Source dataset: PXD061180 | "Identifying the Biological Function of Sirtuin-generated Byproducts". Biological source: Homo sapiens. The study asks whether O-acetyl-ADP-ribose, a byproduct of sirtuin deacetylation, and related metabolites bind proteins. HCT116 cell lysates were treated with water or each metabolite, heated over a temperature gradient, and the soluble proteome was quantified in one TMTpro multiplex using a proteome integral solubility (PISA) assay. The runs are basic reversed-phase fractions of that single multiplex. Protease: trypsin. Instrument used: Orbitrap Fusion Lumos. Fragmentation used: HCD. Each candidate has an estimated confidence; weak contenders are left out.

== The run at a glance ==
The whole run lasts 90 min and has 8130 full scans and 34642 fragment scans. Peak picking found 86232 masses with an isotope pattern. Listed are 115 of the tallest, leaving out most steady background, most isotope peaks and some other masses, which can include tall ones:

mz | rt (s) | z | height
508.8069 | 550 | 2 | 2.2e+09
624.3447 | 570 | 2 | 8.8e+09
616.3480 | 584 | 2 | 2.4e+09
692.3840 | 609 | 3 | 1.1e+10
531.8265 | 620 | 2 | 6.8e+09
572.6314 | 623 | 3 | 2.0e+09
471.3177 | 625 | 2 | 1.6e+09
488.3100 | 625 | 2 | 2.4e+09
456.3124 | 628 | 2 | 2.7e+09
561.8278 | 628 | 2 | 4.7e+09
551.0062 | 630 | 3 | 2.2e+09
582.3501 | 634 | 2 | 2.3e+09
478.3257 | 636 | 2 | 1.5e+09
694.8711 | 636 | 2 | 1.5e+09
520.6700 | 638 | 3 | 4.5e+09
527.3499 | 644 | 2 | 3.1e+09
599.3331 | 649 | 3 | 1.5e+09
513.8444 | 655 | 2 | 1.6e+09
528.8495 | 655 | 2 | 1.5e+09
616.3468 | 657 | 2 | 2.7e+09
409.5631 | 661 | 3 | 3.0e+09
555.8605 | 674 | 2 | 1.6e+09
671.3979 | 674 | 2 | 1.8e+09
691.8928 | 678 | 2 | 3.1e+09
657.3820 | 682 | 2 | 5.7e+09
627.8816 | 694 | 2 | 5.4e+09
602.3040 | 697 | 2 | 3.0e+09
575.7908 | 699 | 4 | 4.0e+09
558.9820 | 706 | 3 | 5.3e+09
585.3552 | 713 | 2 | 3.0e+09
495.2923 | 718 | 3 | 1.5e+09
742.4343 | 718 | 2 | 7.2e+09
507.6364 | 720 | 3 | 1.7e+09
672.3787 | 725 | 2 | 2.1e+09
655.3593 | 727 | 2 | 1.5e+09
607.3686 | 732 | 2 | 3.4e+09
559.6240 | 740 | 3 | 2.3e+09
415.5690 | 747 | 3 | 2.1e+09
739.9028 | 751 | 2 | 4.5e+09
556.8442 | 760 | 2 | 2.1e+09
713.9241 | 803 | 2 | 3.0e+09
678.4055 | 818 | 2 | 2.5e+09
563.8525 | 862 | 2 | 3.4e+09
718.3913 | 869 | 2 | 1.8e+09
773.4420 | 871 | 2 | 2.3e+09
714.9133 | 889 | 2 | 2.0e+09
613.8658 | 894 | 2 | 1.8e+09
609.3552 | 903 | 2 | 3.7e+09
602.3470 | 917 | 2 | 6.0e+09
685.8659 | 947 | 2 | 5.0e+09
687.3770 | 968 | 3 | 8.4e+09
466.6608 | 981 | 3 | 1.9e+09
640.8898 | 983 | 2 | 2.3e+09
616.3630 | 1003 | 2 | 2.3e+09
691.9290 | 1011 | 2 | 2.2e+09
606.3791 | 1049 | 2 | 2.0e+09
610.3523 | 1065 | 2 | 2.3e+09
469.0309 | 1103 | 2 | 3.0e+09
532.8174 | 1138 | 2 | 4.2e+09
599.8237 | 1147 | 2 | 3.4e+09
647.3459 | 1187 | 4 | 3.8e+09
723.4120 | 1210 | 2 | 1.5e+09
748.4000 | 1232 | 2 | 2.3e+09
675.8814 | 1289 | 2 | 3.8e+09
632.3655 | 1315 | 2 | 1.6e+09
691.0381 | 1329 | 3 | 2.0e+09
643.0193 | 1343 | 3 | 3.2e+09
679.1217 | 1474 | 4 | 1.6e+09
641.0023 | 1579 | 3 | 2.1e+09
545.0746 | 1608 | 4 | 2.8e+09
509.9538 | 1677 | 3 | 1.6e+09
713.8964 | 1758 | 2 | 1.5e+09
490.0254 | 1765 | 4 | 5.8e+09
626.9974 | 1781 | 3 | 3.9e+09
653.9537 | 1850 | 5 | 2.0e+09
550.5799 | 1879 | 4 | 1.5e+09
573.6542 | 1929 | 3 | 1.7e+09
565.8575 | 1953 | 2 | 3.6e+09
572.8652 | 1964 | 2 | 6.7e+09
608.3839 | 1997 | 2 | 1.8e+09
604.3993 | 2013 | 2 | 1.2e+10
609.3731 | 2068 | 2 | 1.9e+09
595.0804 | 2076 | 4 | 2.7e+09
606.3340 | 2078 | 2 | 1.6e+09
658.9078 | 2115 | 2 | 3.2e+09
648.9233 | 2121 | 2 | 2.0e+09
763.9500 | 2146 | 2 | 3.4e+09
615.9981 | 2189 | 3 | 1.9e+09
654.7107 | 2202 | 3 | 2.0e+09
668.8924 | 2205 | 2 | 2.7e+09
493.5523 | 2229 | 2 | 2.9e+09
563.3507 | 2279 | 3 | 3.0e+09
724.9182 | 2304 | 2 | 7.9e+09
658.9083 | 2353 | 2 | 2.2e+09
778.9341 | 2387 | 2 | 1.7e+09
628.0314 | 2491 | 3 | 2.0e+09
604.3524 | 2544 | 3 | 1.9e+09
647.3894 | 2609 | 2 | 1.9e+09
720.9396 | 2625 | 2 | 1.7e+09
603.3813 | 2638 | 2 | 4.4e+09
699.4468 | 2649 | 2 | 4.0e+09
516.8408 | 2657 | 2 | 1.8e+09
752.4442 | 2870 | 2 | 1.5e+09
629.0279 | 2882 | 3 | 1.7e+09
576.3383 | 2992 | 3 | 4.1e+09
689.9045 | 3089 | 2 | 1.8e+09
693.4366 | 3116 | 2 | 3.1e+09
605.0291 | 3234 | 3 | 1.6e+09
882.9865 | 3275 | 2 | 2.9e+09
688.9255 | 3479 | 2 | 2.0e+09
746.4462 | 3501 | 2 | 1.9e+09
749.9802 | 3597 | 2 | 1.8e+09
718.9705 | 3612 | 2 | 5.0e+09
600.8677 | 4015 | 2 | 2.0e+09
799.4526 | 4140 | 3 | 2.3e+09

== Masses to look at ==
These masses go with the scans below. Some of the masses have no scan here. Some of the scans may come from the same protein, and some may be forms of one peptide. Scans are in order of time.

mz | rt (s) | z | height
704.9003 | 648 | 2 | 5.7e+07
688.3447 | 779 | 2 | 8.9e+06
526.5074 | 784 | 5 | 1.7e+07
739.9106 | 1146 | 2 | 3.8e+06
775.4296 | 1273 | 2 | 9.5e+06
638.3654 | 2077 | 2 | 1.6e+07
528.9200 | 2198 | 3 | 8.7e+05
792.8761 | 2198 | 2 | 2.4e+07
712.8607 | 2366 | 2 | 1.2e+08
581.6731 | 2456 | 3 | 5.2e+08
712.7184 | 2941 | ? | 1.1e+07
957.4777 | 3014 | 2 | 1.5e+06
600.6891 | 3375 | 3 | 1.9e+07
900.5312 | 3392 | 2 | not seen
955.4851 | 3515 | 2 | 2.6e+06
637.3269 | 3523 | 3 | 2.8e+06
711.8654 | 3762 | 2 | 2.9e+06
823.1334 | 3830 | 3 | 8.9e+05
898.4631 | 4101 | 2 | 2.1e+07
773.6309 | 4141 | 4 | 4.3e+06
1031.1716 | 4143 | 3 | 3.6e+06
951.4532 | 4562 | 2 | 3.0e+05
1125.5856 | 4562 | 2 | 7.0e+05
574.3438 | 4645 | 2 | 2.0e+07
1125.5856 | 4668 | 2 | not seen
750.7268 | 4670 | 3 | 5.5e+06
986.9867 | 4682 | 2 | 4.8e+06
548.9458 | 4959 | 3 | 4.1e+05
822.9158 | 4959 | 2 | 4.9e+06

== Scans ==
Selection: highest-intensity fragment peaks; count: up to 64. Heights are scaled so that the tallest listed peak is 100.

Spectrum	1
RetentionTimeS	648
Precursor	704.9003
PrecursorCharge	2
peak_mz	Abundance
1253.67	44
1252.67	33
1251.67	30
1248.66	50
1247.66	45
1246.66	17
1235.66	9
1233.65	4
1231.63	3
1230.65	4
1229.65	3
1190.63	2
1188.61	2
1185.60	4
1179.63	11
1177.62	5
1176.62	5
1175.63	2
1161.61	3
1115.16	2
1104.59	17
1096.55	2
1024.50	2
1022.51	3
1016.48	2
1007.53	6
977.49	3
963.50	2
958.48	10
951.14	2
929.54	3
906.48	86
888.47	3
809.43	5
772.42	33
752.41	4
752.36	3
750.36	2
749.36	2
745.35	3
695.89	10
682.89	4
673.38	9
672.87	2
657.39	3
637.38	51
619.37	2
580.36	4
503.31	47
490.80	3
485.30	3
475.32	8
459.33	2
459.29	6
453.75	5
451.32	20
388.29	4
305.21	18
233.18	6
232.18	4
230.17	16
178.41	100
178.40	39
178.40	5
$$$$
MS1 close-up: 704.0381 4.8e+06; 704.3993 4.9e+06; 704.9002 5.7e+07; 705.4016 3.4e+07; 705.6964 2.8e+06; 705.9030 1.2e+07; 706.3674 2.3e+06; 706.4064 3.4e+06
Candidates:
- (+304.21)-PTPGDGEK(+304.21) (very strong, 99%)
Marked peaks: {"intact tag": 305.21, "y_1": 451.32, "y_6 2+": 453.75, "a_2": 475.32, "b_2-H2O": 485.30, "b_2": 503.31, "y_2": 580.36, "y_3-H2O": 619.37, "y_3": 637.38, "b_4": 657.39, "precursor-H2O 2+": 695.89, "y_4": 752.41, "b_5": 772.42, "y_5": 809.43, "y_6-H2O": 888.47, "y_6": 906.48, "b_7": 958.48, "y_7": 1007.53}

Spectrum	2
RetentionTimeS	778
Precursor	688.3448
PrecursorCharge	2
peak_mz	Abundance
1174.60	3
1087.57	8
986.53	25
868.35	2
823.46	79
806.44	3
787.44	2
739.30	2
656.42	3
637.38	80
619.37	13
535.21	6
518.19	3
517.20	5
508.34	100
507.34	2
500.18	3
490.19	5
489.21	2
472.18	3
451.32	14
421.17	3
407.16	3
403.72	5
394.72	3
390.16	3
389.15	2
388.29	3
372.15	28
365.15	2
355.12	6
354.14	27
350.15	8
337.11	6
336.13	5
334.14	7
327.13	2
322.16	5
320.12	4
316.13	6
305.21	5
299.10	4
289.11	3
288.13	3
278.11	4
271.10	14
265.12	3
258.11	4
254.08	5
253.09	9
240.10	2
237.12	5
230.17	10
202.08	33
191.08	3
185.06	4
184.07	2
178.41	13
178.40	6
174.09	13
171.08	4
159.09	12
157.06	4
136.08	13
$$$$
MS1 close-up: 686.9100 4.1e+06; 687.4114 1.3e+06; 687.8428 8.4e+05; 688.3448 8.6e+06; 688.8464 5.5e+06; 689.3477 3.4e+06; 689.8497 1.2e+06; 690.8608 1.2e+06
Candidates:
- NSSTYWEGK(+304.21) (very strong, 99%)
Marked peaks: {"imm(Y)": 136.08, "imm(W)": 159.09, "a_2": 174.09, "b_2-H2O": 184.07, "b_2-NH3": 185.06, "b_2": 202.08, "internal TY-CO": 237.12, "internal TY": 265.12, "b_3-H2O": 271.10, "internal WE-CO": 288.13, "b_3": 289.11, "intact tag": 305.21, "internal WE": 316.13, "internal YW-CO": 322.16, "internal YW": 350.15, "b_4-H2O": 372.15, "b_4": 390.16, "y_4-NH3 2+": 403.72, "y_1": 451.32, "y_2": 508.34, "b_5-H2O": 535.21, "y_3-H2O": 619.37, "y_3": 637.38, "b_6": 739.30, "y_4-NH3": 806.44, "y_4": 823.46, "b_7": 868.35, "y_5": 986.53, "y_6": 1087.57, "y_7": 1174.60}

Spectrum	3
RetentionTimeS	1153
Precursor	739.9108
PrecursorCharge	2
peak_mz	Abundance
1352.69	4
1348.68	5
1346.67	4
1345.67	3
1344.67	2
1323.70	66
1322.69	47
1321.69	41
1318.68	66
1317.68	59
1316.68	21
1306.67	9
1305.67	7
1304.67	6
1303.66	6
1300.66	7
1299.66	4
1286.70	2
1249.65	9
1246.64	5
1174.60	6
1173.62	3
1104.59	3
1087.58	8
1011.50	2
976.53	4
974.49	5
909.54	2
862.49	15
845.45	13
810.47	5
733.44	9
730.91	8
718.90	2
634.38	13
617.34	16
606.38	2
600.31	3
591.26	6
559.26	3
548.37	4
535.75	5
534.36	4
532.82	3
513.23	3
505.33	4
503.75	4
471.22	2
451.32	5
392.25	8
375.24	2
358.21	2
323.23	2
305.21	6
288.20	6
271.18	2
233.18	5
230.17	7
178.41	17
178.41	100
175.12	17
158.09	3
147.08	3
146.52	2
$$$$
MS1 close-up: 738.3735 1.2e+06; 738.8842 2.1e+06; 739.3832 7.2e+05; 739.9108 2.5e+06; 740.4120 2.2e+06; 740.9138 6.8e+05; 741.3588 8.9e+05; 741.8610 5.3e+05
Candidates:
- (+304.21)-SLEVENQSLR (very strong, 99%)
Marked peaks: {"y_1-NH3": 158.09, "y_1": 175.12, "y_2-NH3": 271.18, "y_2": 288.20, "intact tag": 305.21, "y_3-NH3": 358.21, "y_3": 375.24, "b_1": 392.25, "internal VENQ": 471.22, "b_2": 505.33, "y_5-NH3": 600.31, "a_3": 606.38, "y_5": 617.34, "b_3": 634.38, "precursor-H2O 2+": 730.91, "b_4": 733.44, "y_7": 845.45, "b_5": 862.49, "y_8": 974.49, "b_6": 976.53, "y_9": 1087.58, "b_7": 1104.59, "b_8-H2O": 1173.62, "b_8-NH3": 1174.60, "b_9-H2O": 1286.70}

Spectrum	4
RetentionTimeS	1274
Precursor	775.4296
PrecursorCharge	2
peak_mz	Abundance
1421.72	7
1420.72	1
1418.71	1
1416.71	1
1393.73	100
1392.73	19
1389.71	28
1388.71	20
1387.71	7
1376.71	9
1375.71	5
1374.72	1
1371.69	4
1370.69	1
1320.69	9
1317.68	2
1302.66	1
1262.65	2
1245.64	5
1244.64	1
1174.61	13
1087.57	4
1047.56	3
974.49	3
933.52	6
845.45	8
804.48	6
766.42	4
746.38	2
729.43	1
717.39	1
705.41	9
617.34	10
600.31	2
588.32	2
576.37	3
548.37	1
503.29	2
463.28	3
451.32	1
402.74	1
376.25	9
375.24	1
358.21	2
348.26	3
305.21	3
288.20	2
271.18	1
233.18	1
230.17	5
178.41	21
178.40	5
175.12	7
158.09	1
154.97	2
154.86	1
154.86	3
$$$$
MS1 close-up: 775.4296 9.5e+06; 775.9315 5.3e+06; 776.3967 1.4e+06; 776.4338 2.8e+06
Against scan 3, the neutral mass is about 71.04 Da heavier. Shared peaks include scan 3's y_1, y_2, y_3, y_5, y_7, y_8 and y_9. Moved by the same mass: that scan's b_1 to 463.28 (b_2 here), b_2 to 576.37 (b_3 here), b_3 to 705.41 (b_4 here), b_4 to 804.48 (b_5 here), b_5 to 933.52 (b_6 here).
Candidates:
- (+304.21)-ASLEVENQSLR (very strong, 99%)
Marked peaks: {"y_1-NH3": 158.09, "y_1": 175.12, "y_2-NH3": 271.18, "y_2": 288.20, "intact tag": 305.21, "a_1": 348.26, "y_3-NH3": 358.21, "y_3": 375.24, "b_1": 376.25, "b_2": 463.28, "y_4": 503.29, "a_3": 548.37, "b_3": 576.37, "y_5-NH3": 600.31, "y_5": 617.34, "b_4": 705.41, "y_6": 746.38, "precursor-H2O 2+": 766.42, "b_5": 804.48, "y_7": 845.45, "b_6": 933.52, "y_8": 974.49, "b_7": 1047.56, "y_9": 1087.57, "y_10": 1174.61, "b_9-H2O": 1244.64, "b_9": 1262.65}

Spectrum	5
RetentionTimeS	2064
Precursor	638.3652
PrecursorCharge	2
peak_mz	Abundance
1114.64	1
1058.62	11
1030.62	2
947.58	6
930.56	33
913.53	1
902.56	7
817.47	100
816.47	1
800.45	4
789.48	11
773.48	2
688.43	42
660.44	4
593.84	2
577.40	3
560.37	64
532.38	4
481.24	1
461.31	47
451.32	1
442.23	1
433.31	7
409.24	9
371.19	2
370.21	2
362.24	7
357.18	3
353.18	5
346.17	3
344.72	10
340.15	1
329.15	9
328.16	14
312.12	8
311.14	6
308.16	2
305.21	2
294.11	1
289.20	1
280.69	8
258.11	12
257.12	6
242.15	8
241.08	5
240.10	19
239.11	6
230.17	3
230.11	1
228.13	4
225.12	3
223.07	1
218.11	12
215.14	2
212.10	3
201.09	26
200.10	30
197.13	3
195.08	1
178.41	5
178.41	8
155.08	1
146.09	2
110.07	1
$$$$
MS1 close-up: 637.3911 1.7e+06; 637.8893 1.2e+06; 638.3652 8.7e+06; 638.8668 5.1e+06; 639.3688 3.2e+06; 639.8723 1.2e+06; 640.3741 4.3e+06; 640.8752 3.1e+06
Candidates:
- (+304.21)-GVVQELQQA (very strong, 99%)
Marked peaks: {"y_2-H2O": 200.10, "y_2-NH3": 201.09, "y_2": 218.11, "internal VQ": 228.13, "internal QE-CO": 230.11, "internal QE-H2O": 240.10, "internal LQ": 242.15, "internal QQ": 257.12, "internal QE": 258.11, "intact tag": 305.21, "y_3-H2O": 328.16, "y_3-NH3": 329.15, "y_3": 346.17, "internal QEL-H2O": 353.18, "internal VQE": 357.18, "b_1": 362.24, "internal LQQ": 370.21, "internal QEL": 371.19, "a_2": 433.31, "y_4-NH3": 442.23, "b_2": 461.31, "a_3": 532.38, "b_3": 560.37, "a_4": 660.44, "b_4": 688.43, "a_5": 789.48, "b_5-NH3": 800.45, "b_5": 817.47, "a_6": 902.56, "b_6-NH3": 913.53, "b_6": 930.56, "a_7": 1030.62, "b_7": 1058.62}

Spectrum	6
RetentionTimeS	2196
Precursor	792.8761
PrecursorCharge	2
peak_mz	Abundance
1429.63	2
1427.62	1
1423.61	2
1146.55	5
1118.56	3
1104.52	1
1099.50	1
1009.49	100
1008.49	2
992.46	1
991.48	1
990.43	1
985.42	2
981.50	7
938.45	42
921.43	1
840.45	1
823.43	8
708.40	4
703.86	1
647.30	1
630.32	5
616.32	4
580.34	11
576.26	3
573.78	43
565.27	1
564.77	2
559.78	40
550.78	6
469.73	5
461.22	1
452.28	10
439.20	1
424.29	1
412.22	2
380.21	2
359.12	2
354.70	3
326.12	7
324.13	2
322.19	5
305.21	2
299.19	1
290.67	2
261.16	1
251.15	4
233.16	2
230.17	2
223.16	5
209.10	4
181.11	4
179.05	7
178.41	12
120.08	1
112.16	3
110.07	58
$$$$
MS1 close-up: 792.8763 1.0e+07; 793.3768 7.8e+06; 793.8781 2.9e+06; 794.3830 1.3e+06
Candidates:
- (+304.21)-FQQDDAHIFC(+57.02) (very strong, 99%)
Marked peaks: {"imm(H)": 110.07, "imm(F)": 120.08, "y_1": 179.05, "internal AH-CO": 181.11, "internal AH": 209.10, "internal HI-CO": 223.16, "internal IF-CO": 233.16, "internal HI": 251.15, "internal IF": 261.16, "intact tag": 305.21, "internal AHI": 322.19, "internal DAH": 324.13, "y_2": 326.12, "internal QDD": 359.12, "a_1": 424.29, "y_3": 439.20, "b_1": 452.28, "b_7-H2O 2+": 564.77, "b_7-NH3 2+": 565.27, "b_7 2+": 573.78, "y_4": 576.26, "b_2": 580.34, "b_8 2+": 630.32, "y_5": 647.30, "b_9 2+": 703.86, "b_3": 708.40, "b_4": 823.43, "b_5-NH3": 921.43, "b_5": 938.45, "a_6": 981.50, "b_6-H2O": 991.48, "b_6-NH3": 992.46, "b_6": 1009.49, "a_7": 1118.56, "b_7": 1146.55}

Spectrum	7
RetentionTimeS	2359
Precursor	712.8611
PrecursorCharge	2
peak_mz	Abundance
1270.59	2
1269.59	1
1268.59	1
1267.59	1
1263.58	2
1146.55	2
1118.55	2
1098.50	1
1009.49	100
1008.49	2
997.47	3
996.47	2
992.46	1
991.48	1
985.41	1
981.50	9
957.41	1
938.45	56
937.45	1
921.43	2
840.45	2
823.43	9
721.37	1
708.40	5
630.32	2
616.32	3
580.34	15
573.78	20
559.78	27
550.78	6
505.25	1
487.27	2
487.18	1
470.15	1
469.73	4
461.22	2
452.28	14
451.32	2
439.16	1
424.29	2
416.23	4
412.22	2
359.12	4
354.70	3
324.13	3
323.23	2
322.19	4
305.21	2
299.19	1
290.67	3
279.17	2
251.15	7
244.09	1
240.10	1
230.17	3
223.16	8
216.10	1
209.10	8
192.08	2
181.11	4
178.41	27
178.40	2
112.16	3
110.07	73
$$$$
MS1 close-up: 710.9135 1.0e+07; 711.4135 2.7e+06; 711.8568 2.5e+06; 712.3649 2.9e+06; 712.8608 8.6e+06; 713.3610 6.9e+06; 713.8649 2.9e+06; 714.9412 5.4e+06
Relative to scan 6, the neutral mass is about 160.03 Da lighter. Shared peaks include that scan's b_2, b_3, b_4, b_5, b_6, b_7, b_7 2+ and b_8 2+. Shifted by that mass: that scan's y_3 to 279.17 (y_2 here), y_4 to 416.23 (y_3 here), y_5 to 487.27 (y_4 here).
Candidates:
- (+304.21)-FQQDDAHIF (very strong, 99%)
Marked peaks: {"imm(H)": 110.07, "internal AH-CO": 181.11, "internal AH": 209.10, "internal QD-CO": 216.10, "internal HI-CO": 223.16, "internal QD": 244.09, "internal HI": 251.15, "y_2": 279.17, "intact tag": 305.21, "internal AHI": 322.19, "internal DAH": 324.13, "internal QDD": 359.12, "y_3": 416.23, "a_1": 424.29, "internal DDAH": 439.16, "b_1": 452.28, "internal QQDD": 487.18, "y_4": 487.27, "b_7 2+": 573.78, "b_2": 580.34, "b_8 2+": 630.32, "b_3": 708.40, "b_4": 823.43, "b_5-NH3": 921.43, "b_5": 938.45, "a_6": 981.50, "b_6-H2O": 991.48, "b_6-NH3": 992.46, "b_6": 1009.49, "a_7": 1118.55, "b_7": 1146.55}

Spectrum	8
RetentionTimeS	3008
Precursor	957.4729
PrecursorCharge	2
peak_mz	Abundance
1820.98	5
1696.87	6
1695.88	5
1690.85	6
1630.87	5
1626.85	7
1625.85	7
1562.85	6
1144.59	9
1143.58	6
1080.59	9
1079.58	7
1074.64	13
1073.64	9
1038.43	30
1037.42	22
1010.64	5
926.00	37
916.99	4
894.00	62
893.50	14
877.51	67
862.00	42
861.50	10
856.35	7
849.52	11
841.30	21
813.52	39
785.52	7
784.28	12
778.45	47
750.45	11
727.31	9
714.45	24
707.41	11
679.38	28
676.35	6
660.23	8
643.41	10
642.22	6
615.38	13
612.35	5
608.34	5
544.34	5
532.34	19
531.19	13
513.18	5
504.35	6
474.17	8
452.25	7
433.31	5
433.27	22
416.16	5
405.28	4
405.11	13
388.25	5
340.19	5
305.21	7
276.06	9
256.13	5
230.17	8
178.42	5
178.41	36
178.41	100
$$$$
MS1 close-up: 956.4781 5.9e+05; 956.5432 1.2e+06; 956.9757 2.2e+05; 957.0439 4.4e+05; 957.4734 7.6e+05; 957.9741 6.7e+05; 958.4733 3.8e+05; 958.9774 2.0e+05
Candidates:
- (+304.21)-QVM(+15.99)VVPVGPTC(+57.02)DEY (very strong, 99%)
Marked peaks: {"internal GPT": 256.13, "intact tag": 305.21, "internal C(+57.02)DE": 405.11, "a_1": 405.28, "internal GPTC(+57.02)": 416.16, "b_1": 433.27, "internal PVGPT": 452.25, "internal PTC(+57.02)D": 474.17, "a_2": 504.35, "b_2": 532.34, "b_3-CH4SO": 615.38, "b_3": 679.38, "b_4-CH4SO": 714.45, "a_4": 750.45, "b_4": 778.45, "y_6": 784.28, "b_5-CH4SO": 813.52, "y_7": 841.30, "a_5": 849.52, "b_5": 877.51, "y_9": 1037.42, "b_7": 1073.64}

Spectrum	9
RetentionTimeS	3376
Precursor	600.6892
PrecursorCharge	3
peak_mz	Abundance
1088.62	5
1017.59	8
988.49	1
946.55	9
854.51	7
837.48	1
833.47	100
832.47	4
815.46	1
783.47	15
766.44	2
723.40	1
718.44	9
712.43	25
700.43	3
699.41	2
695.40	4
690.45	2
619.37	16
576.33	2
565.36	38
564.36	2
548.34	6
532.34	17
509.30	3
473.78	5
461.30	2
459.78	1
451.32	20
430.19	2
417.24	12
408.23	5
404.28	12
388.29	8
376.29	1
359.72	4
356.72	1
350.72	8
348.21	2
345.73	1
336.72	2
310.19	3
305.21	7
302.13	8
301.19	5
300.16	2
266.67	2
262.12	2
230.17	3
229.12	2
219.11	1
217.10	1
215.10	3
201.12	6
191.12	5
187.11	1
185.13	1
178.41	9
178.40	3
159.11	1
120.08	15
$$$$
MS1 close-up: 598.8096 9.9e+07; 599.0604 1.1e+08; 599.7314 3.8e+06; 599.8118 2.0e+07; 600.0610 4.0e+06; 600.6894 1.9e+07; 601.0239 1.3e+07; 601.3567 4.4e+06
Candidates:
- (+304.21)-VQSVDIAAFNK(+304.21) (very strong, 99%)
Marked peaks: {"imm(F)": 120.08, "internal SV-CO": 159.11, "internal IA": 185.13, "internal SV": 187.11, "internal AF-CO": 191.12, "internal DI-CO": 201.12, "internal VD": 215.10, "internal AF": 219.11, "internal DI": 229.12, "internal FN": 262.12, "internal DIA": 300.16, "internal SVD": 302.13, "intact tag": 305.21, "y_3-NH3 2+": 348.21, "y_3 2+": 356.72, "a_1": 376.29, "b_1": 404.28, "internal QSVD": 430.19, "y_1": 451.32, "b_2": 532.34, "y_2-NH3": 548.34, "y_2": 565.36, "b_3": 619.37, "a_4": 690.45, "y_3-NH3": 695.40, "b_4-H2O": 700.43, "y_3": 712.43, "b_4": 718.44, "y_4-NH3": 766.44, "y_4": 783.47, "b_5-H2O": 815.46, "b_5": 833.47, "y_5-NH3": 837.48, "y_5": 854.51, "b_6": 946.55, "b_7": 1017.59, "b_8": 1088.62}

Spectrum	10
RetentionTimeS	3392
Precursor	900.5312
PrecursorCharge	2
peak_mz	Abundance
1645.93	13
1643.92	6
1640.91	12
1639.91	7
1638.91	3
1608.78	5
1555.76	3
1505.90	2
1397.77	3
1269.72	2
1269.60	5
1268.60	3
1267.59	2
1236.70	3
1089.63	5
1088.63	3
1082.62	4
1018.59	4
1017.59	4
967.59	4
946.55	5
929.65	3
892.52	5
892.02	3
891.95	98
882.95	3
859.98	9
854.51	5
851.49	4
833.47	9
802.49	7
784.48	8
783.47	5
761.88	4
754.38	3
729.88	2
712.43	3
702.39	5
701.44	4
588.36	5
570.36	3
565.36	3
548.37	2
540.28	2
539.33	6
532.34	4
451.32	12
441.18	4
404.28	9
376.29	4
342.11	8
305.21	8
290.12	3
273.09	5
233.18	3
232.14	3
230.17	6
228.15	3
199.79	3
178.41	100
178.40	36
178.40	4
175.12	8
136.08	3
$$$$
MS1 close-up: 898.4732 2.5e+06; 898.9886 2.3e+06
The same neutral mass as scan 9, at another charge and at about the same time. The peaks in common include that scan's b_6, b_7, b_8, y_1, y_2, y_3, y_4 and y_5.
Candidates:
- (+304.21)-VQSVDIAAFNK(+304.21) (strong, 90%)
Marked peaks: {"intact tag": 305.21, "a_1": 376.29, "b_1": 404.28, "y_1": 451.32, "b_2": 532.34, "y_2": 565.36, "y_3": 712.43, "y_4": 783.47, "b_5": 833.47, "y_5": 854.51, "precursor-NH3 2+": 892.02, "precursor-NH3 2+ iso1": 892.52, "b_6": 946.55, "y_6": 967.59, "b_7": 1017.59, "b_7 iso1": 1018.59, "y_7": 1082.62, "b_8": 1088.63}

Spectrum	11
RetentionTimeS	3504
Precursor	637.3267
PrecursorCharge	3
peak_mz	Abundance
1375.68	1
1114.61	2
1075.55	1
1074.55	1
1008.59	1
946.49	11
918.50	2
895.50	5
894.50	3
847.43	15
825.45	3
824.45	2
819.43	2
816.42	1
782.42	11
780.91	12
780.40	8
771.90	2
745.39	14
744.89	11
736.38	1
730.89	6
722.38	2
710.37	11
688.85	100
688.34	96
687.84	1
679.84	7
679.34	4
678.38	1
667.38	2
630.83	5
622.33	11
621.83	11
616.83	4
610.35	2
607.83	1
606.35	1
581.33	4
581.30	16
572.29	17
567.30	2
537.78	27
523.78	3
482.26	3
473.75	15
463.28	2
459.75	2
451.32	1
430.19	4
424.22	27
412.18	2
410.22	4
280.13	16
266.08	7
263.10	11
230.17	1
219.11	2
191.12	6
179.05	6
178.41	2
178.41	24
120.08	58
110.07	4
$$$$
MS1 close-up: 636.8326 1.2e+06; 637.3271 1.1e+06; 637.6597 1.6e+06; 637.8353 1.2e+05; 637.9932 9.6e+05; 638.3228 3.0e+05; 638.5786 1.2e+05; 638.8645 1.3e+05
Candidates:
- (+304.21)-FEEHVQSVDIAAFN (very strong, 99%)
Marked peaks: {"imm(H)": 110.07, "imm(F)": 120.08, "internal AF-CO": 191.12, "internal AF": 219.11, "y_2-NH3": 263.10, "y_2": 280.13, "b_4 2+": 424.22, "internal QSVD": 430.19, "b_5 2+": 473.75, "b_6 2+": 537.78, "b_7-H2O 2+": 572.29, "b_7 2+": 581.30, "b_2": 581.33, "b_8-H2O 2+": 621.83, "b_8-H2O 2+ iso1": 622.33, "b_8 2+": 630.83, "b_9-H2O 2+": 679.34, "b_9-NH3 2+": 679.84, "b_9 2+": 688.34, "b_9 2+ iso1": 688.85, "b_3": 710.37, "b_10 2+": 744.89, "b_10 2+ iso1": 745.39, "b_11 2+": 780.40, "b_11 2+ iso1": 780.91, "a_4": 819.43, "b_4": 847.43, "a_5": 918.50, "b_5": 946.49, "b_6": 1074.55, "b_6 iso1": 1075.55, "b_9": 1375.68}

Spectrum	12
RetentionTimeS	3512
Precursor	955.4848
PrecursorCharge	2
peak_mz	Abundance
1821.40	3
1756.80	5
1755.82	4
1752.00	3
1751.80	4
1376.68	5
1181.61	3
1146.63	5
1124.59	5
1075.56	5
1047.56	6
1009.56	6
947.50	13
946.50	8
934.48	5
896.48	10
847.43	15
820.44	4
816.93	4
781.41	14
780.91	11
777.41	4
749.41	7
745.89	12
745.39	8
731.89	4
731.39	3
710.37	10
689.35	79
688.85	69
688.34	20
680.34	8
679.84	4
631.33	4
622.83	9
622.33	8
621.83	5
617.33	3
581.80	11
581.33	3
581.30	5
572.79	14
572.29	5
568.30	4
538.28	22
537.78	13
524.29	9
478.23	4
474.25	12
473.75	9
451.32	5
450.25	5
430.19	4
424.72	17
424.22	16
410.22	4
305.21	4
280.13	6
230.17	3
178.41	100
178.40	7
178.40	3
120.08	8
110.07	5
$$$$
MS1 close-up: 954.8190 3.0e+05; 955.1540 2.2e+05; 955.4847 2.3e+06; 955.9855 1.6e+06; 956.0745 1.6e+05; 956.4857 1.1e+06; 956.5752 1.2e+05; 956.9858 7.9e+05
Same neutral mass as scan 11, at another charge and at about the same time. Shared peaks include scan 11's b_2, b_3, b_4, b_5, b_7 2+, b_9 2+ and y_2.
Candidates:
- (+304.21)-FEEHVQSVDIAAFN (strong, 90%)
Marked peaks: {"imm(H)": 110.07, "imm(F)": 120.08, "y_2": 280.13, "intact tag": 305.21, "b_7-H2O 2+": 572.29, "b_7 2+": 581.30, "b_2": 581.33, "b_8-H2O 2+": 621.83, "b_9 2+": 688.34, "b_3": 710.37, "b_4": 847.43, "b_5": 946.50}

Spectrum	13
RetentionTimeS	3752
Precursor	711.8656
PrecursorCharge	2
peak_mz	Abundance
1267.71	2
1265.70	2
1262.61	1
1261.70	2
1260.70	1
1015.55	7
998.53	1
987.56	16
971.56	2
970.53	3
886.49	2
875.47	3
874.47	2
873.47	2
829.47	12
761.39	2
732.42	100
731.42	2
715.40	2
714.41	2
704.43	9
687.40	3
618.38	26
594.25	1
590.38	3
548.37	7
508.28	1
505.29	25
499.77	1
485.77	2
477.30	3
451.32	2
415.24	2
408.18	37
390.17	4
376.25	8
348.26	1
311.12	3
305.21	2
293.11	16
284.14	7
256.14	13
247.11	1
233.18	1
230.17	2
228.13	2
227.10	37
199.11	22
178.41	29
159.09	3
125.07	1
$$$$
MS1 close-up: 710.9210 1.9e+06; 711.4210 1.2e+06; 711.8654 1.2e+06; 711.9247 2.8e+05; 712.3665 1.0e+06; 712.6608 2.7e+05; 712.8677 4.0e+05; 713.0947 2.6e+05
Candidates:
- (+304.21)-AELNPWPEY (very strong, 99%)
Marked peaks: {"imm(W)": 159.09, "internal PE-CO": 199.11, "internal PE": 227.10, "internal LN": 228.13, "internal PW-CO": 256.14, "internal PW": 284.14, "y_2-H2O": 293.11, "intact tag": 305.21, "y_2": 311.12, "a_1": 348.26, "b_1": 376.25, "y_3-H2O": 390.17, "y_3": 408.18, "a_2": 477.30, "b_2": 505.29, "a_3": 590.38, "y_4": 594.25, "b_3": 618.38, "a_4": 704.43, "b_4-H2O": 714.41, "b_4-NH3": 715.40, "b_4": 732.42, "b_5": 829.47, "a_6": 987.56, "b_6-NH3": 998.53, "b_6": 1015.55}

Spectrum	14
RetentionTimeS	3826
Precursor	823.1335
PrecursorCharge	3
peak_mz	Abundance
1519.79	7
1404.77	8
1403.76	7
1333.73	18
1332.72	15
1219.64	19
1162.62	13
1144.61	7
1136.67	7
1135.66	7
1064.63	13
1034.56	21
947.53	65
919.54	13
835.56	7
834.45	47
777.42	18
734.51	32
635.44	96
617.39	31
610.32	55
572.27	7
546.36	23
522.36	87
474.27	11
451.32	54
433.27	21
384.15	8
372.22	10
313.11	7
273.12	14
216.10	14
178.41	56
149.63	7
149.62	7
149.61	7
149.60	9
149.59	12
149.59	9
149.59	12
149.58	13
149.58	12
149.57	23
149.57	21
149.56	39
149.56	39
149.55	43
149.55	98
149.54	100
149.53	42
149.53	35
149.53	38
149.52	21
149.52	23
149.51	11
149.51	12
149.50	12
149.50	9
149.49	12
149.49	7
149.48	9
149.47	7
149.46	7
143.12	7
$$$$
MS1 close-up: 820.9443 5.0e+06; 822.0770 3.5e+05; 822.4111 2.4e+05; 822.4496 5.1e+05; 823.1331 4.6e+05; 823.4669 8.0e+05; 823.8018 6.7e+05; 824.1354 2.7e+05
Candidates:
- (+304.21)-QIAC(+57.02)GISQGLADNTVIAK(+304.21) (very strong, 99%)
Marked peaks: {"internal SQG": 273.12, "b_1": 433.27, "y_1": 451.32, "y_2": 522.36, "b_2": 546.36, "b_3": 617.39, "y_3": 635.44, "y_4": 734.51, "b_4": 777.42, "b_5": 834.45, "y_5": 835.56, "a_6": 919.54, "b_6": 947.53, "b_7": 1034.56, "y_7": 1064.63, "y_8": 1135.66, "y_8 iso1": 1136.67, "b_8-H2O": 1144.61, "b_8": 1162.62, "b_9": 1219.64, "b_10": 1332.72, "b_10 iso1": 1333.73, "b_11": 1403.76, "b_11 iso1": 1404.77}

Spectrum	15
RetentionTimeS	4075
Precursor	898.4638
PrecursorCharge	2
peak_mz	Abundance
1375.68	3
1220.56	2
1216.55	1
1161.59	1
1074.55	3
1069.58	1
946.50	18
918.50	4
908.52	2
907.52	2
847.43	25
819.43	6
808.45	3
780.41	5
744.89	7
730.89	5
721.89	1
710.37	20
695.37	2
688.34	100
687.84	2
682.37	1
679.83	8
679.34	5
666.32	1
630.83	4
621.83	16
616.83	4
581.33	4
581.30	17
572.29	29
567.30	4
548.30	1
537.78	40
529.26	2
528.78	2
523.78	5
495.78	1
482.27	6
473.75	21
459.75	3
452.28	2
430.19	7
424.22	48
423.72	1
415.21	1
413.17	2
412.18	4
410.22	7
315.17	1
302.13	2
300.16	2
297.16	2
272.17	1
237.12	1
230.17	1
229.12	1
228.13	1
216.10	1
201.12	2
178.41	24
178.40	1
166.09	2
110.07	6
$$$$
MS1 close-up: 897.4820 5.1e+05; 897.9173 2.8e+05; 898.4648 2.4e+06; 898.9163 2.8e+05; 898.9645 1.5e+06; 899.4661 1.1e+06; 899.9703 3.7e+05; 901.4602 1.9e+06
Compared with scan 12, the neutral mass is about 114.04 Da lighter. The peaks in common include that scan's b_2, b_3, b_4, b_5, b_7 2+ and b_9 2+. Shifted by that mass: scan 12's y_2 to 166.09 (y_1 here).
Candidates:
- (+304.21)-FEEHVQSVDIAAF (very strong, 99%)
Marked peaks: {"imm(H)": 110.07, "y_1": 166.09, "internal DI-CO": 201.12, "internal QS": 216.10, "internal VQ": 228.13, "internal DI": 229.12, "y_2": 237.12, "internal VQS-H2O": 297.16, "internal DIA": 300.16, "internal SVD": 302.13, "internal VQS": 315.17, "internal QSVD": 430.19, "b_1": 452.28, "b_6-H2O 2+": 528.78, "b_6-NH3 2+": 529.26, "b_6 2+": 537.78, "b_7-H2O 2+": 572.29, "b_7 2+": 581.30, "b_2": 581.33, "b_8-H2O 2+": 621.83, "b_8 2+": 630.83, "b_9-H2O 2+": 679.34, "b_9-NH3 2+": 679.83, "a_3": 682.37, "b_9 2+": 688.34, "b_3": 710.37, "b_10 2+": 744.89, "b_11 2+": 780.41, "a_4": 819.43, "b_4": 847.43, "a_5": 918.50, "b_5": 946.50, "b_6": 1074.55, "b_7": 1161.59, "b_9": 1375.68}

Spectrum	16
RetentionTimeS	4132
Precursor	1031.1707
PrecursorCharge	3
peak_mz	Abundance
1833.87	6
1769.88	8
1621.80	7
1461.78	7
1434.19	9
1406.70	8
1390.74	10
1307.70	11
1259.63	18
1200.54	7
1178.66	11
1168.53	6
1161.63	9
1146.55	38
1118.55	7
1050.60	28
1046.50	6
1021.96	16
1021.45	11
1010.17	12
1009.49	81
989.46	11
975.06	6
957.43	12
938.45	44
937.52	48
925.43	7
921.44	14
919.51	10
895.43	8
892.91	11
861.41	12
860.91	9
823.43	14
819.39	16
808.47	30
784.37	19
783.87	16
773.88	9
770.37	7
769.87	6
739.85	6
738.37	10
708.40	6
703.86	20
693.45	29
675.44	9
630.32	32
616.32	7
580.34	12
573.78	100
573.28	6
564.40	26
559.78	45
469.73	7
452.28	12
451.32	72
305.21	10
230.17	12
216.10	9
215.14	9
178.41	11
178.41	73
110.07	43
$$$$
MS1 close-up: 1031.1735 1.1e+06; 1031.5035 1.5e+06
Compared with scan 6, the neutral mass is about 1506.75 Da heavier. Recurring here: that scan's b_3, b_4, b_5, b_6, b_7, b_7 2+, b_8 2+ and b_9 2+.
Candidates:
- (+304.21)-FQQDDAHIFC(+57.02)AM(+15.99)EQIEDEIK(+304.21) (very strong, 99%)
Marked peaks: {"imm(H)": 110.07, "intact tag": 305.21, "y_1": 451.32, "b_1": 452.28, "y_2": 564.40, "b_7 2+": 573.78, "b_2": 580.34, "b_8 2+": 630.32, "y_3-H2O": 675.44, "y_3": 693.45, "b_9 2+": 703.86, "b_3": 708.40, "b_10 2+": 783.87, "b_10 2+ iso1": 784.37, "y_4": 808.47, "b_11 2+": 819.39, "b_4": 823.43, "b_12 2+": 892.91, "y_5-H2O": 919.51, "y_5": 937.52, "b_5": 938.45, "b_13 2+": 957.43, "b_6": 1009.49, "b_14 2+": 1021.45, "b_14 2+ iso1": 1021.96, "y_6": 1050.60, "a_7": 1118.55, "b_7": 1146.55, "y_7-NH3": 1161.63, "y_7": 1178.66, "b_8": 1259.63, "y_8": 1307.70, "y_9-CH4SO": 1390.74, "b_9": 1406.70, "y_10-CH4SO": 1461.78, "y_11-CH4SO": 1621.80}

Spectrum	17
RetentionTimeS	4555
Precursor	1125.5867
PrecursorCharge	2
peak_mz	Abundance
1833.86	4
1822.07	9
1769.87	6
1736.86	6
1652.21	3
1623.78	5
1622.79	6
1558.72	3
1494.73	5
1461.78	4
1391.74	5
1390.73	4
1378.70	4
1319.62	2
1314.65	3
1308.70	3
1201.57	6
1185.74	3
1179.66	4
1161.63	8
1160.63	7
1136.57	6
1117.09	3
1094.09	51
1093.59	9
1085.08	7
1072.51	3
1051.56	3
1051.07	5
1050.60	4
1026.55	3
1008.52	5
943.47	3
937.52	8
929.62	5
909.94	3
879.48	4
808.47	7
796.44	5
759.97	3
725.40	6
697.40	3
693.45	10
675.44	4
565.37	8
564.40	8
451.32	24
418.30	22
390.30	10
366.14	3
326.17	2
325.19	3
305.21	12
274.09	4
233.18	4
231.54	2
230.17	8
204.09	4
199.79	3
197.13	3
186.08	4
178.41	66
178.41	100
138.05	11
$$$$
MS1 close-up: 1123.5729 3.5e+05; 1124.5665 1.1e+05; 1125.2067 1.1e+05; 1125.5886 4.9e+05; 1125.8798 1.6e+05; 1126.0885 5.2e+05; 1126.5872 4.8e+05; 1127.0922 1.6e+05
Relative to scan 16, the neutral mass is about 841.33 Da lighter. The peaks in common include scan 16's y_1, y_2, y_3, y_4, y_5 and y_6. Moved by the same mass: scan 16's b_8 to 418.30 (b_1 here), b_9 to 565.37 (b_2 here).
Candidates:
- (+304.21)-IFC(+57.02)AM(+15.99)EQIEDEIK(+304.21) (very strong, 99%)
Marked peaks: {"intact tag": 305.21, "a_1": 390.30, "b_1": 418.30, "y_1": 451.32, "y_2": 564.40, "b_2": 565.37, "y_3-H2O": 675.44, "y_3": 693.45, "a_3": 697.40, "b_3": 725.40, "b_4": 796.44, "y_4": 808.47, "b_5-CH4SO": 879.48, "y_5": 937.52, "b_5": 943.47, "b_6-CH4SO": 1008.52, "y_6": 1050.60, "b_6": 1072.51, "precursor-CH4SO 2+": 1093.59, "b_7-CH4SO": 1136.57, "y_7-NH3": 1161.63, "b_9-CH4SO": 1378.70, "y_10-CH4SO": 1461.78}

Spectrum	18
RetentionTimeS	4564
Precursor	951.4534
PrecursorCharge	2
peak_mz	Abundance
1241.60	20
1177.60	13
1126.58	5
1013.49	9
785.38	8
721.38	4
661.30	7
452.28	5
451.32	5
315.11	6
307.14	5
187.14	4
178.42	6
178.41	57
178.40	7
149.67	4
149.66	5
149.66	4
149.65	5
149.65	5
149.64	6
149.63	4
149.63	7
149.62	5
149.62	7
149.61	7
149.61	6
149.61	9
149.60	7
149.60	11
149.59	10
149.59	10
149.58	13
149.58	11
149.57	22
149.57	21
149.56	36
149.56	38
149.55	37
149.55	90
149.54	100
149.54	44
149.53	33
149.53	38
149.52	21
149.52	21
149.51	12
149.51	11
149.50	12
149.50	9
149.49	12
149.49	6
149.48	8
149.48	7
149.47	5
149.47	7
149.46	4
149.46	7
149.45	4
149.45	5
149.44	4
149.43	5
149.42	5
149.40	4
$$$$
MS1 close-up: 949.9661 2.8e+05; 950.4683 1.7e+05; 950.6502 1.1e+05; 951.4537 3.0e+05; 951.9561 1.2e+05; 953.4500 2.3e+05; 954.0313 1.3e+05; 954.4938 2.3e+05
Candidates:
- (+304.21)-FM(+15.99)ADIDLDPGC(+57.02)TLN (weak, 50%)
Marked peaks: {"b_1": 452.28, "y_6": 661.30, "b_4-CH4SO": 721.38, "b_4": 785.38, "b_6": 1013.49, "b_7": 1126.58, "b_8-CH4SO": 1177.60, "b_8": 1241.60}

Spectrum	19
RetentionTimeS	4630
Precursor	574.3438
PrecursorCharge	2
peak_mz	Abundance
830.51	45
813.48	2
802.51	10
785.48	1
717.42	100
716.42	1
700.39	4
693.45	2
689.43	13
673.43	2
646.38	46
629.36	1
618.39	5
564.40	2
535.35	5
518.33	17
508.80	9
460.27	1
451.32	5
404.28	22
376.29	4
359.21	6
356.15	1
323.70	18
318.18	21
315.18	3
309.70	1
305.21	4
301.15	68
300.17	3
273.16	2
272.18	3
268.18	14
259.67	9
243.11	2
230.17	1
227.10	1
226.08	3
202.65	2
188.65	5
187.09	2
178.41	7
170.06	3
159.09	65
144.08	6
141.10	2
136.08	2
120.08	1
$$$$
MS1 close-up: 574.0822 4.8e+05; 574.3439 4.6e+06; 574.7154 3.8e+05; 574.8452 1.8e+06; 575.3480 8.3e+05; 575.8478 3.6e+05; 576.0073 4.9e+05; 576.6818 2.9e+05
Candidates:
- (+304.21)-VNQAIWL (very strong, 98%)
Marked peaks: {"imm(W)": 159.09, "internal NQ": 243.11, "y_2-H2O": 300.17, "intact tag": 305.21, "y_2": 318.18, "a_1": 376.29, "b_1": 404.28, "b_2": 518.33, "a_3": 618.39, "b_3-NH3": 629.36, "b_3": 646.38, "a_4": 689.43, "b_4-NH3": 700.39, "b_4": 717.42, "a_5": 802.51, "b_5-NH3": 813.48, "b_5": 830.51}

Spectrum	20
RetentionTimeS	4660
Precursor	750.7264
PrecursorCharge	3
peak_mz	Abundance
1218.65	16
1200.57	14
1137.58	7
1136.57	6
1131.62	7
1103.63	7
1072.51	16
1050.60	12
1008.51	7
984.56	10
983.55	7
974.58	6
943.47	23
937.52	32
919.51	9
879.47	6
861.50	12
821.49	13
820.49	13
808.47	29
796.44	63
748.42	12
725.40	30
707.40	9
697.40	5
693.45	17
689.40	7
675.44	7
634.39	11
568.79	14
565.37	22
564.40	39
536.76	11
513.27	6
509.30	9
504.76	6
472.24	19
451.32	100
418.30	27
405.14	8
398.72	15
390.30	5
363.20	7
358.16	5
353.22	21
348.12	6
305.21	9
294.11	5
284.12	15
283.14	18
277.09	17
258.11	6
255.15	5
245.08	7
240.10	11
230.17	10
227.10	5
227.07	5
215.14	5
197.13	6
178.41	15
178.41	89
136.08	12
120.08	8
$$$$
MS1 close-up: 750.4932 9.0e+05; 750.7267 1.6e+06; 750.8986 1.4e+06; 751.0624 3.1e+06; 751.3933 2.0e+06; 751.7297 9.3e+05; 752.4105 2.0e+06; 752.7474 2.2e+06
Same neutral mass as scan 17, at another charge, but 2 min later. The peaks in common include that scan's b_5, b_6, y_1, y_2, y_3, y_4, y_5 and y_6.
Candidates:
- (+304.21)-IFC(+57.02)AM(+15.99)EQIEDEIK(+304.21) (very strong, 99%)
Marked peaks: {"imm(F)": 120.08, "internal ED-H2O": 227.07, "internal EQ-H2O": 240.10, "internal ED": 245.08, "internal EQ": 258.11, "internal M(+15.99)E": 277.09, "intact tag": 305.21, "internal AM(+15.99)E": 348.12, "internal IED": 358.16, "a_1": 390.30, "internal M(+15.99)EQ": 405.14, "b_1": 418.30, "y_1": 451.32, "y_2": 564.40, "b_2": 565.37, "y_3-H2O": 675.44, "y_3": 693.45, "a_3": 697.40, "b_3": 725.40, "b_4": 796.44, "y_4": 808.47, "b_5-CH4SO": 879.47, "y_5-H2O": 919.51, "y_5": 937.52, "b_5": 943.47, "b_6-CH4SO": 1008.51, "y_6": 1050.60, "b_6": 1072.51, "b_7-CH4SO": 1136.57, "b_7-CH4SO iso1": 1137.58, "b_7": 1200.57}

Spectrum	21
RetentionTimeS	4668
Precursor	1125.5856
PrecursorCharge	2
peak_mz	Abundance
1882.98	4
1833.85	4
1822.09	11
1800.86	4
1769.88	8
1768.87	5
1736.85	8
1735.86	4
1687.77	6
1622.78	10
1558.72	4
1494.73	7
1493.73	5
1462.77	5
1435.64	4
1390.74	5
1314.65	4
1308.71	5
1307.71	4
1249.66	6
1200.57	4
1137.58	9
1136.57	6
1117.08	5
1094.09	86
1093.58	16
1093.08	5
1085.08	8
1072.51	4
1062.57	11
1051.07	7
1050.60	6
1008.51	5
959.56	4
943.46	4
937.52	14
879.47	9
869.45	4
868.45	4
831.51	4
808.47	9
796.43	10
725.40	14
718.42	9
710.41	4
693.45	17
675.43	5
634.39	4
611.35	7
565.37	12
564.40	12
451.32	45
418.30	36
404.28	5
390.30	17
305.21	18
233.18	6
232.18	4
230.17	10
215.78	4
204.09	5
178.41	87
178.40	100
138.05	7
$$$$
Same neutral mass as scan 20, at another charge and at about the same time. Shared peaks include that scan's b_6, b_7, y_1, y_2, y_3, y_4, y_5 and y_6.
Candidates:
- (+304.21)-IFC(+57.02)AM(+15.99)EQIEDEIK(+304.21) (very strong, 99%)
Marked peaks: {"intact tag": 305.21, "a_1": 390.30, "b_1": 418.30, "y_1": 451.32, "y_2": 564.40, "b_2": 565.37, "y_3-H2O": 675.43, "y_3": 693.45, "b_3": 725.40, "b_4": 796.43, "y_4": 808.47, "b_5-CH4SO": 879.47, "y_5": 937.52, "b_5": 943.46, "b_6-CH4SO": 1008.51, "y_6": 1050.60, "b_6": 1072.51, "precursor-CH4SO 2+": 1093.58, "precursor-NH3 2+": 1117.08, "b_7-CH4SO": 1136.57, "b_7-CH4SO iso1": 1137.58, "b_7": 1200.57, "b_8-CH4SO": 1249.66, "y_8": 1307.71, "y_8 iso1": 1308.71, "y_9-CH4SO": 1390.74, "b_10-CH4SO": 1493.73, "b_10-CH4SO iso1": 1494.73, "b_12-CH4SO": 1735.86, "b_12-CH4SO iso1": 1736.85, "y_12-CH4SO": 1768.87, "y_12-CH4SO iso1": 1769.88}

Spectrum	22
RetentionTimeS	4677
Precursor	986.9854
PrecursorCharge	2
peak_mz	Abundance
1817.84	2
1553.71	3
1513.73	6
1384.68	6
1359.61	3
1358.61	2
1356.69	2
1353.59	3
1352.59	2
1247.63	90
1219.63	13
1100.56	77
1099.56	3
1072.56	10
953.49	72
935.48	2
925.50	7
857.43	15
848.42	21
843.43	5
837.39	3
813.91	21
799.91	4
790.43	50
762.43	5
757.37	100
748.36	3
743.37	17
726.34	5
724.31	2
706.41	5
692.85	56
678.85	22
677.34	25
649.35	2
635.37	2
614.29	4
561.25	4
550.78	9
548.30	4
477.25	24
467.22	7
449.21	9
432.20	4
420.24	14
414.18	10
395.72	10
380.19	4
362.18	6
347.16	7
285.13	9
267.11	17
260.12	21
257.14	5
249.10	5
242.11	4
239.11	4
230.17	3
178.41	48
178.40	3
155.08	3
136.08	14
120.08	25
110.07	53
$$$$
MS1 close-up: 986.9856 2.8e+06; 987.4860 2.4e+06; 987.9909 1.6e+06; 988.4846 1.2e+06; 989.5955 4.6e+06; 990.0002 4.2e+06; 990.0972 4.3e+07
Candidates:
- (+304.21)-DQELYFFHELSPGS (very strong, 99%)
Marked peaks: {"imm(H)": 110.07, "imm(F)": 120.08, "imm(Y)": 136.08, "internal PG": 155.08, "internal HE-CO": 239.11, "y_3-H2O": 242.11, "internal HE-H2O": 249.10, "internal FH-CO": 257.14, "y_3": 260.12, "internal HE": 267.11, "internal FH": 285.13, "y_4": 347.16, "internal HEL-H2O": 362.18, "internal HEL": 380.19, "internal FHE": 414.18, "b_1": 420.24, "internal FFH": 432.20, "internal HELS": 467.22, "b_2": 548.30, "internal FFHE": 561.25, "a_3": 649.35, "b_3": 677.34, "b_8 2+": 692.85, "y_7": 726.34, "b_9-H2O 2+": 748.36, "b_9 2+": 757.37, "a_4": 762.43, "b_4": 790.43, "b_10 2+": 813.91, "b_11-H2O 2+": 848.42, "b_11 2+": 857.43, "a_5": 925.50, "b_5-H2O": 935.48, "b_5": 953.49, "a_6": 1072.56, "b_6": 1100.56, "a_7": 1219.63, "b_7": 1247.63, "a_8": 1356.69, "b_8": 1384.68, "b_9": 1513.73, "y_13": 1553.71}

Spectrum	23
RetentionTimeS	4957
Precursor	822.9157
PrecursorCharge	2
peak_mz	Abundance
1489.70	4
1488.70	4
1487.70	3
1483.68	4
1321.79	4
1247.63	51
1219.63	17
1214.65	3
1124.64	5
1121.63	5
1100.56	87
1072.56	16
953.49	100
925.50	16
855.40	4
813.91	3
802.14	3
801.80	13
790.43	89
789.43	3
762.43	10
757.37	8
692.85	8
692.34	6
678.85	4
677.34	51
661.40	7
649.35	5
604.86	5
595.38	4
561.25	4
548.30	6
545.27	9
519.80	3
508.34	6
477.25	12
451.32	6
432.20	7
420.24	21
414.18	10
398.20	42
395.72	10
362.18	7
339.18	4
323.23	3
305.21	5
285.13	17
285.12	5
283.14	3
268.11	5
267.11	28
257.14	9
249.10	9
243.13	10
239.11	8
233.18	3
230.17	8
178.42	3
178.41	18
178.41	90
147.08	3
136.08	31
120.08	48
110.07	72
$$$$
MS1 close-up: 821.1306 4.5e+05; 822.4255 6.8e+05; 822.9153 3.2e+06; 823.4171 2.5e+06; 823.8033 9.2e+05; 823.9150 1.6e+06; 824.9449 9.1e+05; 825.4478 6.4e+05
Against scan 22, the neutral mass is about 328.14 Da lighter. The peaks in common include that scan's b_2, b_3, b_4, b_5, b_6, b_7, b_8 2+ and b_9 2+. Shifted by that mass: scan 22's y_7 to 398.20 (y_3 here).
Candidates:
- (+304.21)-DQELYFFHEL (very strong, 99%)
Marked peaks: {"imm(H)": 110.07, "imm(F)": 120.08, "imm(Y)": 136.08, "internal HE-CO": 239.11, "y_2-H2O": 243.13, "internal HE-H2O": 249.10, "internal FH-CO": 257.14, "internal HE": 267.11, "internal FH": 285.13, "intact tag": 305.21, "y_3": 398.20, "internal FHE": 414.18, "b_1": 420.24, "internal FFH": 432.20, "y_4": 545.27, "b_2": 548.30, "internal FFHE": 561.25, "a_3": 649.35, "b_3": 677.34, "y_5": 692.34, "b_8 2+": 692.85, "b_9 2+": 757.37, "a_4": 762.43, "b_4": 790.43, "precursor-H2O 2+": 813.91, "y_6": 855.40, "a_5": 925.50, "b_5": 953.49, "a_6": 1072.56, "b_6": 1100.56, "a_7": 1219.63, "b_7": 1247.63}

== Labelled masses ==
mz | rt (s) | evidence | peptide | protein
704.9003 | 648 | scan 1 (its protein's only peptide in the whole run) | (+304.21)-PTPGDGEK(+304.21) | PHF23 (rests on one peptide)
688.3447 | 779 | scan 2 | NSSTYWEGK(+304.21) | TARS1
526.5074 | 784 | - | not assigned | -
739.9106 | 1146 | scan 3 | (+304.21)-SLEVENQSLR | EEF1D
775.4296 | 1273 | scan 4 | (+304.21)-ASLEVENQSLR | EEF1D
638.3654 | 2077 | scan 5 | (+304.21)-GVVQELQQA | EEF1D
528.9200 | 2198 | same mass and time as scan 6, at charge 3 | (+304.21)-FQQDDAHIFC(+57.02) | TARS1 (or a close relative)
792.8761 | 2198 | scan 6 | (+304.21)-FQQDDAHIFC(+57.02) | TARS1 (or a close relative)
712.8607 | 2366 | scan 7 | (+304.21)-FQQDDAHIF | TARS1 (or a close relative)
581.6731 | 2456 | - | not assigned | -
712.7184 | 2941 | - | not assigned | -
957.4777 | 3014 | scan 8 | (+304.21)-QVM(+15.99)VVPVGPTC(+57.02)DEY | TARS1
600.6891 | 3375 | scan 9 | (+304.21)-VQSVDIAAFNK(+304.21) | EEF1D
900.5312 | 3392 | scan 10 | (+304.21)-VQSVDIAAFNK(+304.21) | EEF1D
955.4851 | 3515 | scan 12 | (+304.21)-FEEHVQSVDIAAFN | EEF1D
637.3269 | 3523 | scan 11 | (+304.21)-FEEHVQSVDIAAFN | EEF1D
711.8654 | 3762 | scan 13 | (+304.21)-AELNPWPEY | TARS1
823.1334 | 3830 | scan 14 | (+304.21)-QIAC(+57.02)GISQGLADNTVIAK(+304.21) | TARS1
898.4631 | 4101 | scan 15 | (+304.21)-FEEHVQSVDIAAF | EEF1D
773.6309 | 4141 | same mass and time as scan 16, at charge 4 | (+304.21)-FQQDDAHIFC(+57.02)AM(+15.99)EQIEDEIK(+304.21) | TARS1
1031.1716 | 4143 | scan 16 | (+304.21)-FQQDDAHIFC(+57.02)AM(+15.99)EQIEDEIK(+304.21) | TARS1
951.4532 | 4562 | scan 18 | (+304.21)-FM(+15.99)ADIDLDPGC(+57.02)TLN (uncertain) | TARS1, if the peptide is right
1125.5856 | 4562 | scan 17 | (+304.21)-IFC(+57.02)AM(+15.99)EQIEDEIK(+304.21) | TARS1
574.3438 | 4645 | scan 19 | (+304.21)-VNQAIWL | RPS5
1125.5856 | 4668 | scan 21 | (+304.21)-IFC(+57.02)AM(+15.99)EQIEDEIK(+304.21) | TARS1
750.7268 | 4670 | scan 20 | (+304.21)-IFC(+57.02)AM(+15.99)EQIEDEIK(+304.21) | TARS1
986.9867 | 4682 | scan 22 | (+304.21)-DQELYFFHELSPGS | TARS1
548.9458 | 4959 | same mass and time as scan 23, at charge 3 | (+304.21)-DQELYFFHEL | TARS1
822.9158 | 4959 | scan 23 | (+304.21)-DQELYFFHEL | TARS1

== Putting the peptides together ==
- Scans 2, 6, 7, 8, 13, 14, 16, 17, 20, 21, 22 and 23: 10 peptides of Threonine--tRNA ligase 1, cytoplasmic (TARS1, P26639). These scans cover residues 45-53, 104-121, 280-288, 329-342, 458-477 and 620-633 of its 723 residues. 2 of the peptides could also come from a close relative. Scan 18 may belong here too.
- Scans 3, 4, 5, 9, 10, 11, 12 and 15: 6 peptides of Elongation factor 1-delta (EEF1D, P29692). These scans cover residues 85-104 and 266-280 of its 281 residues.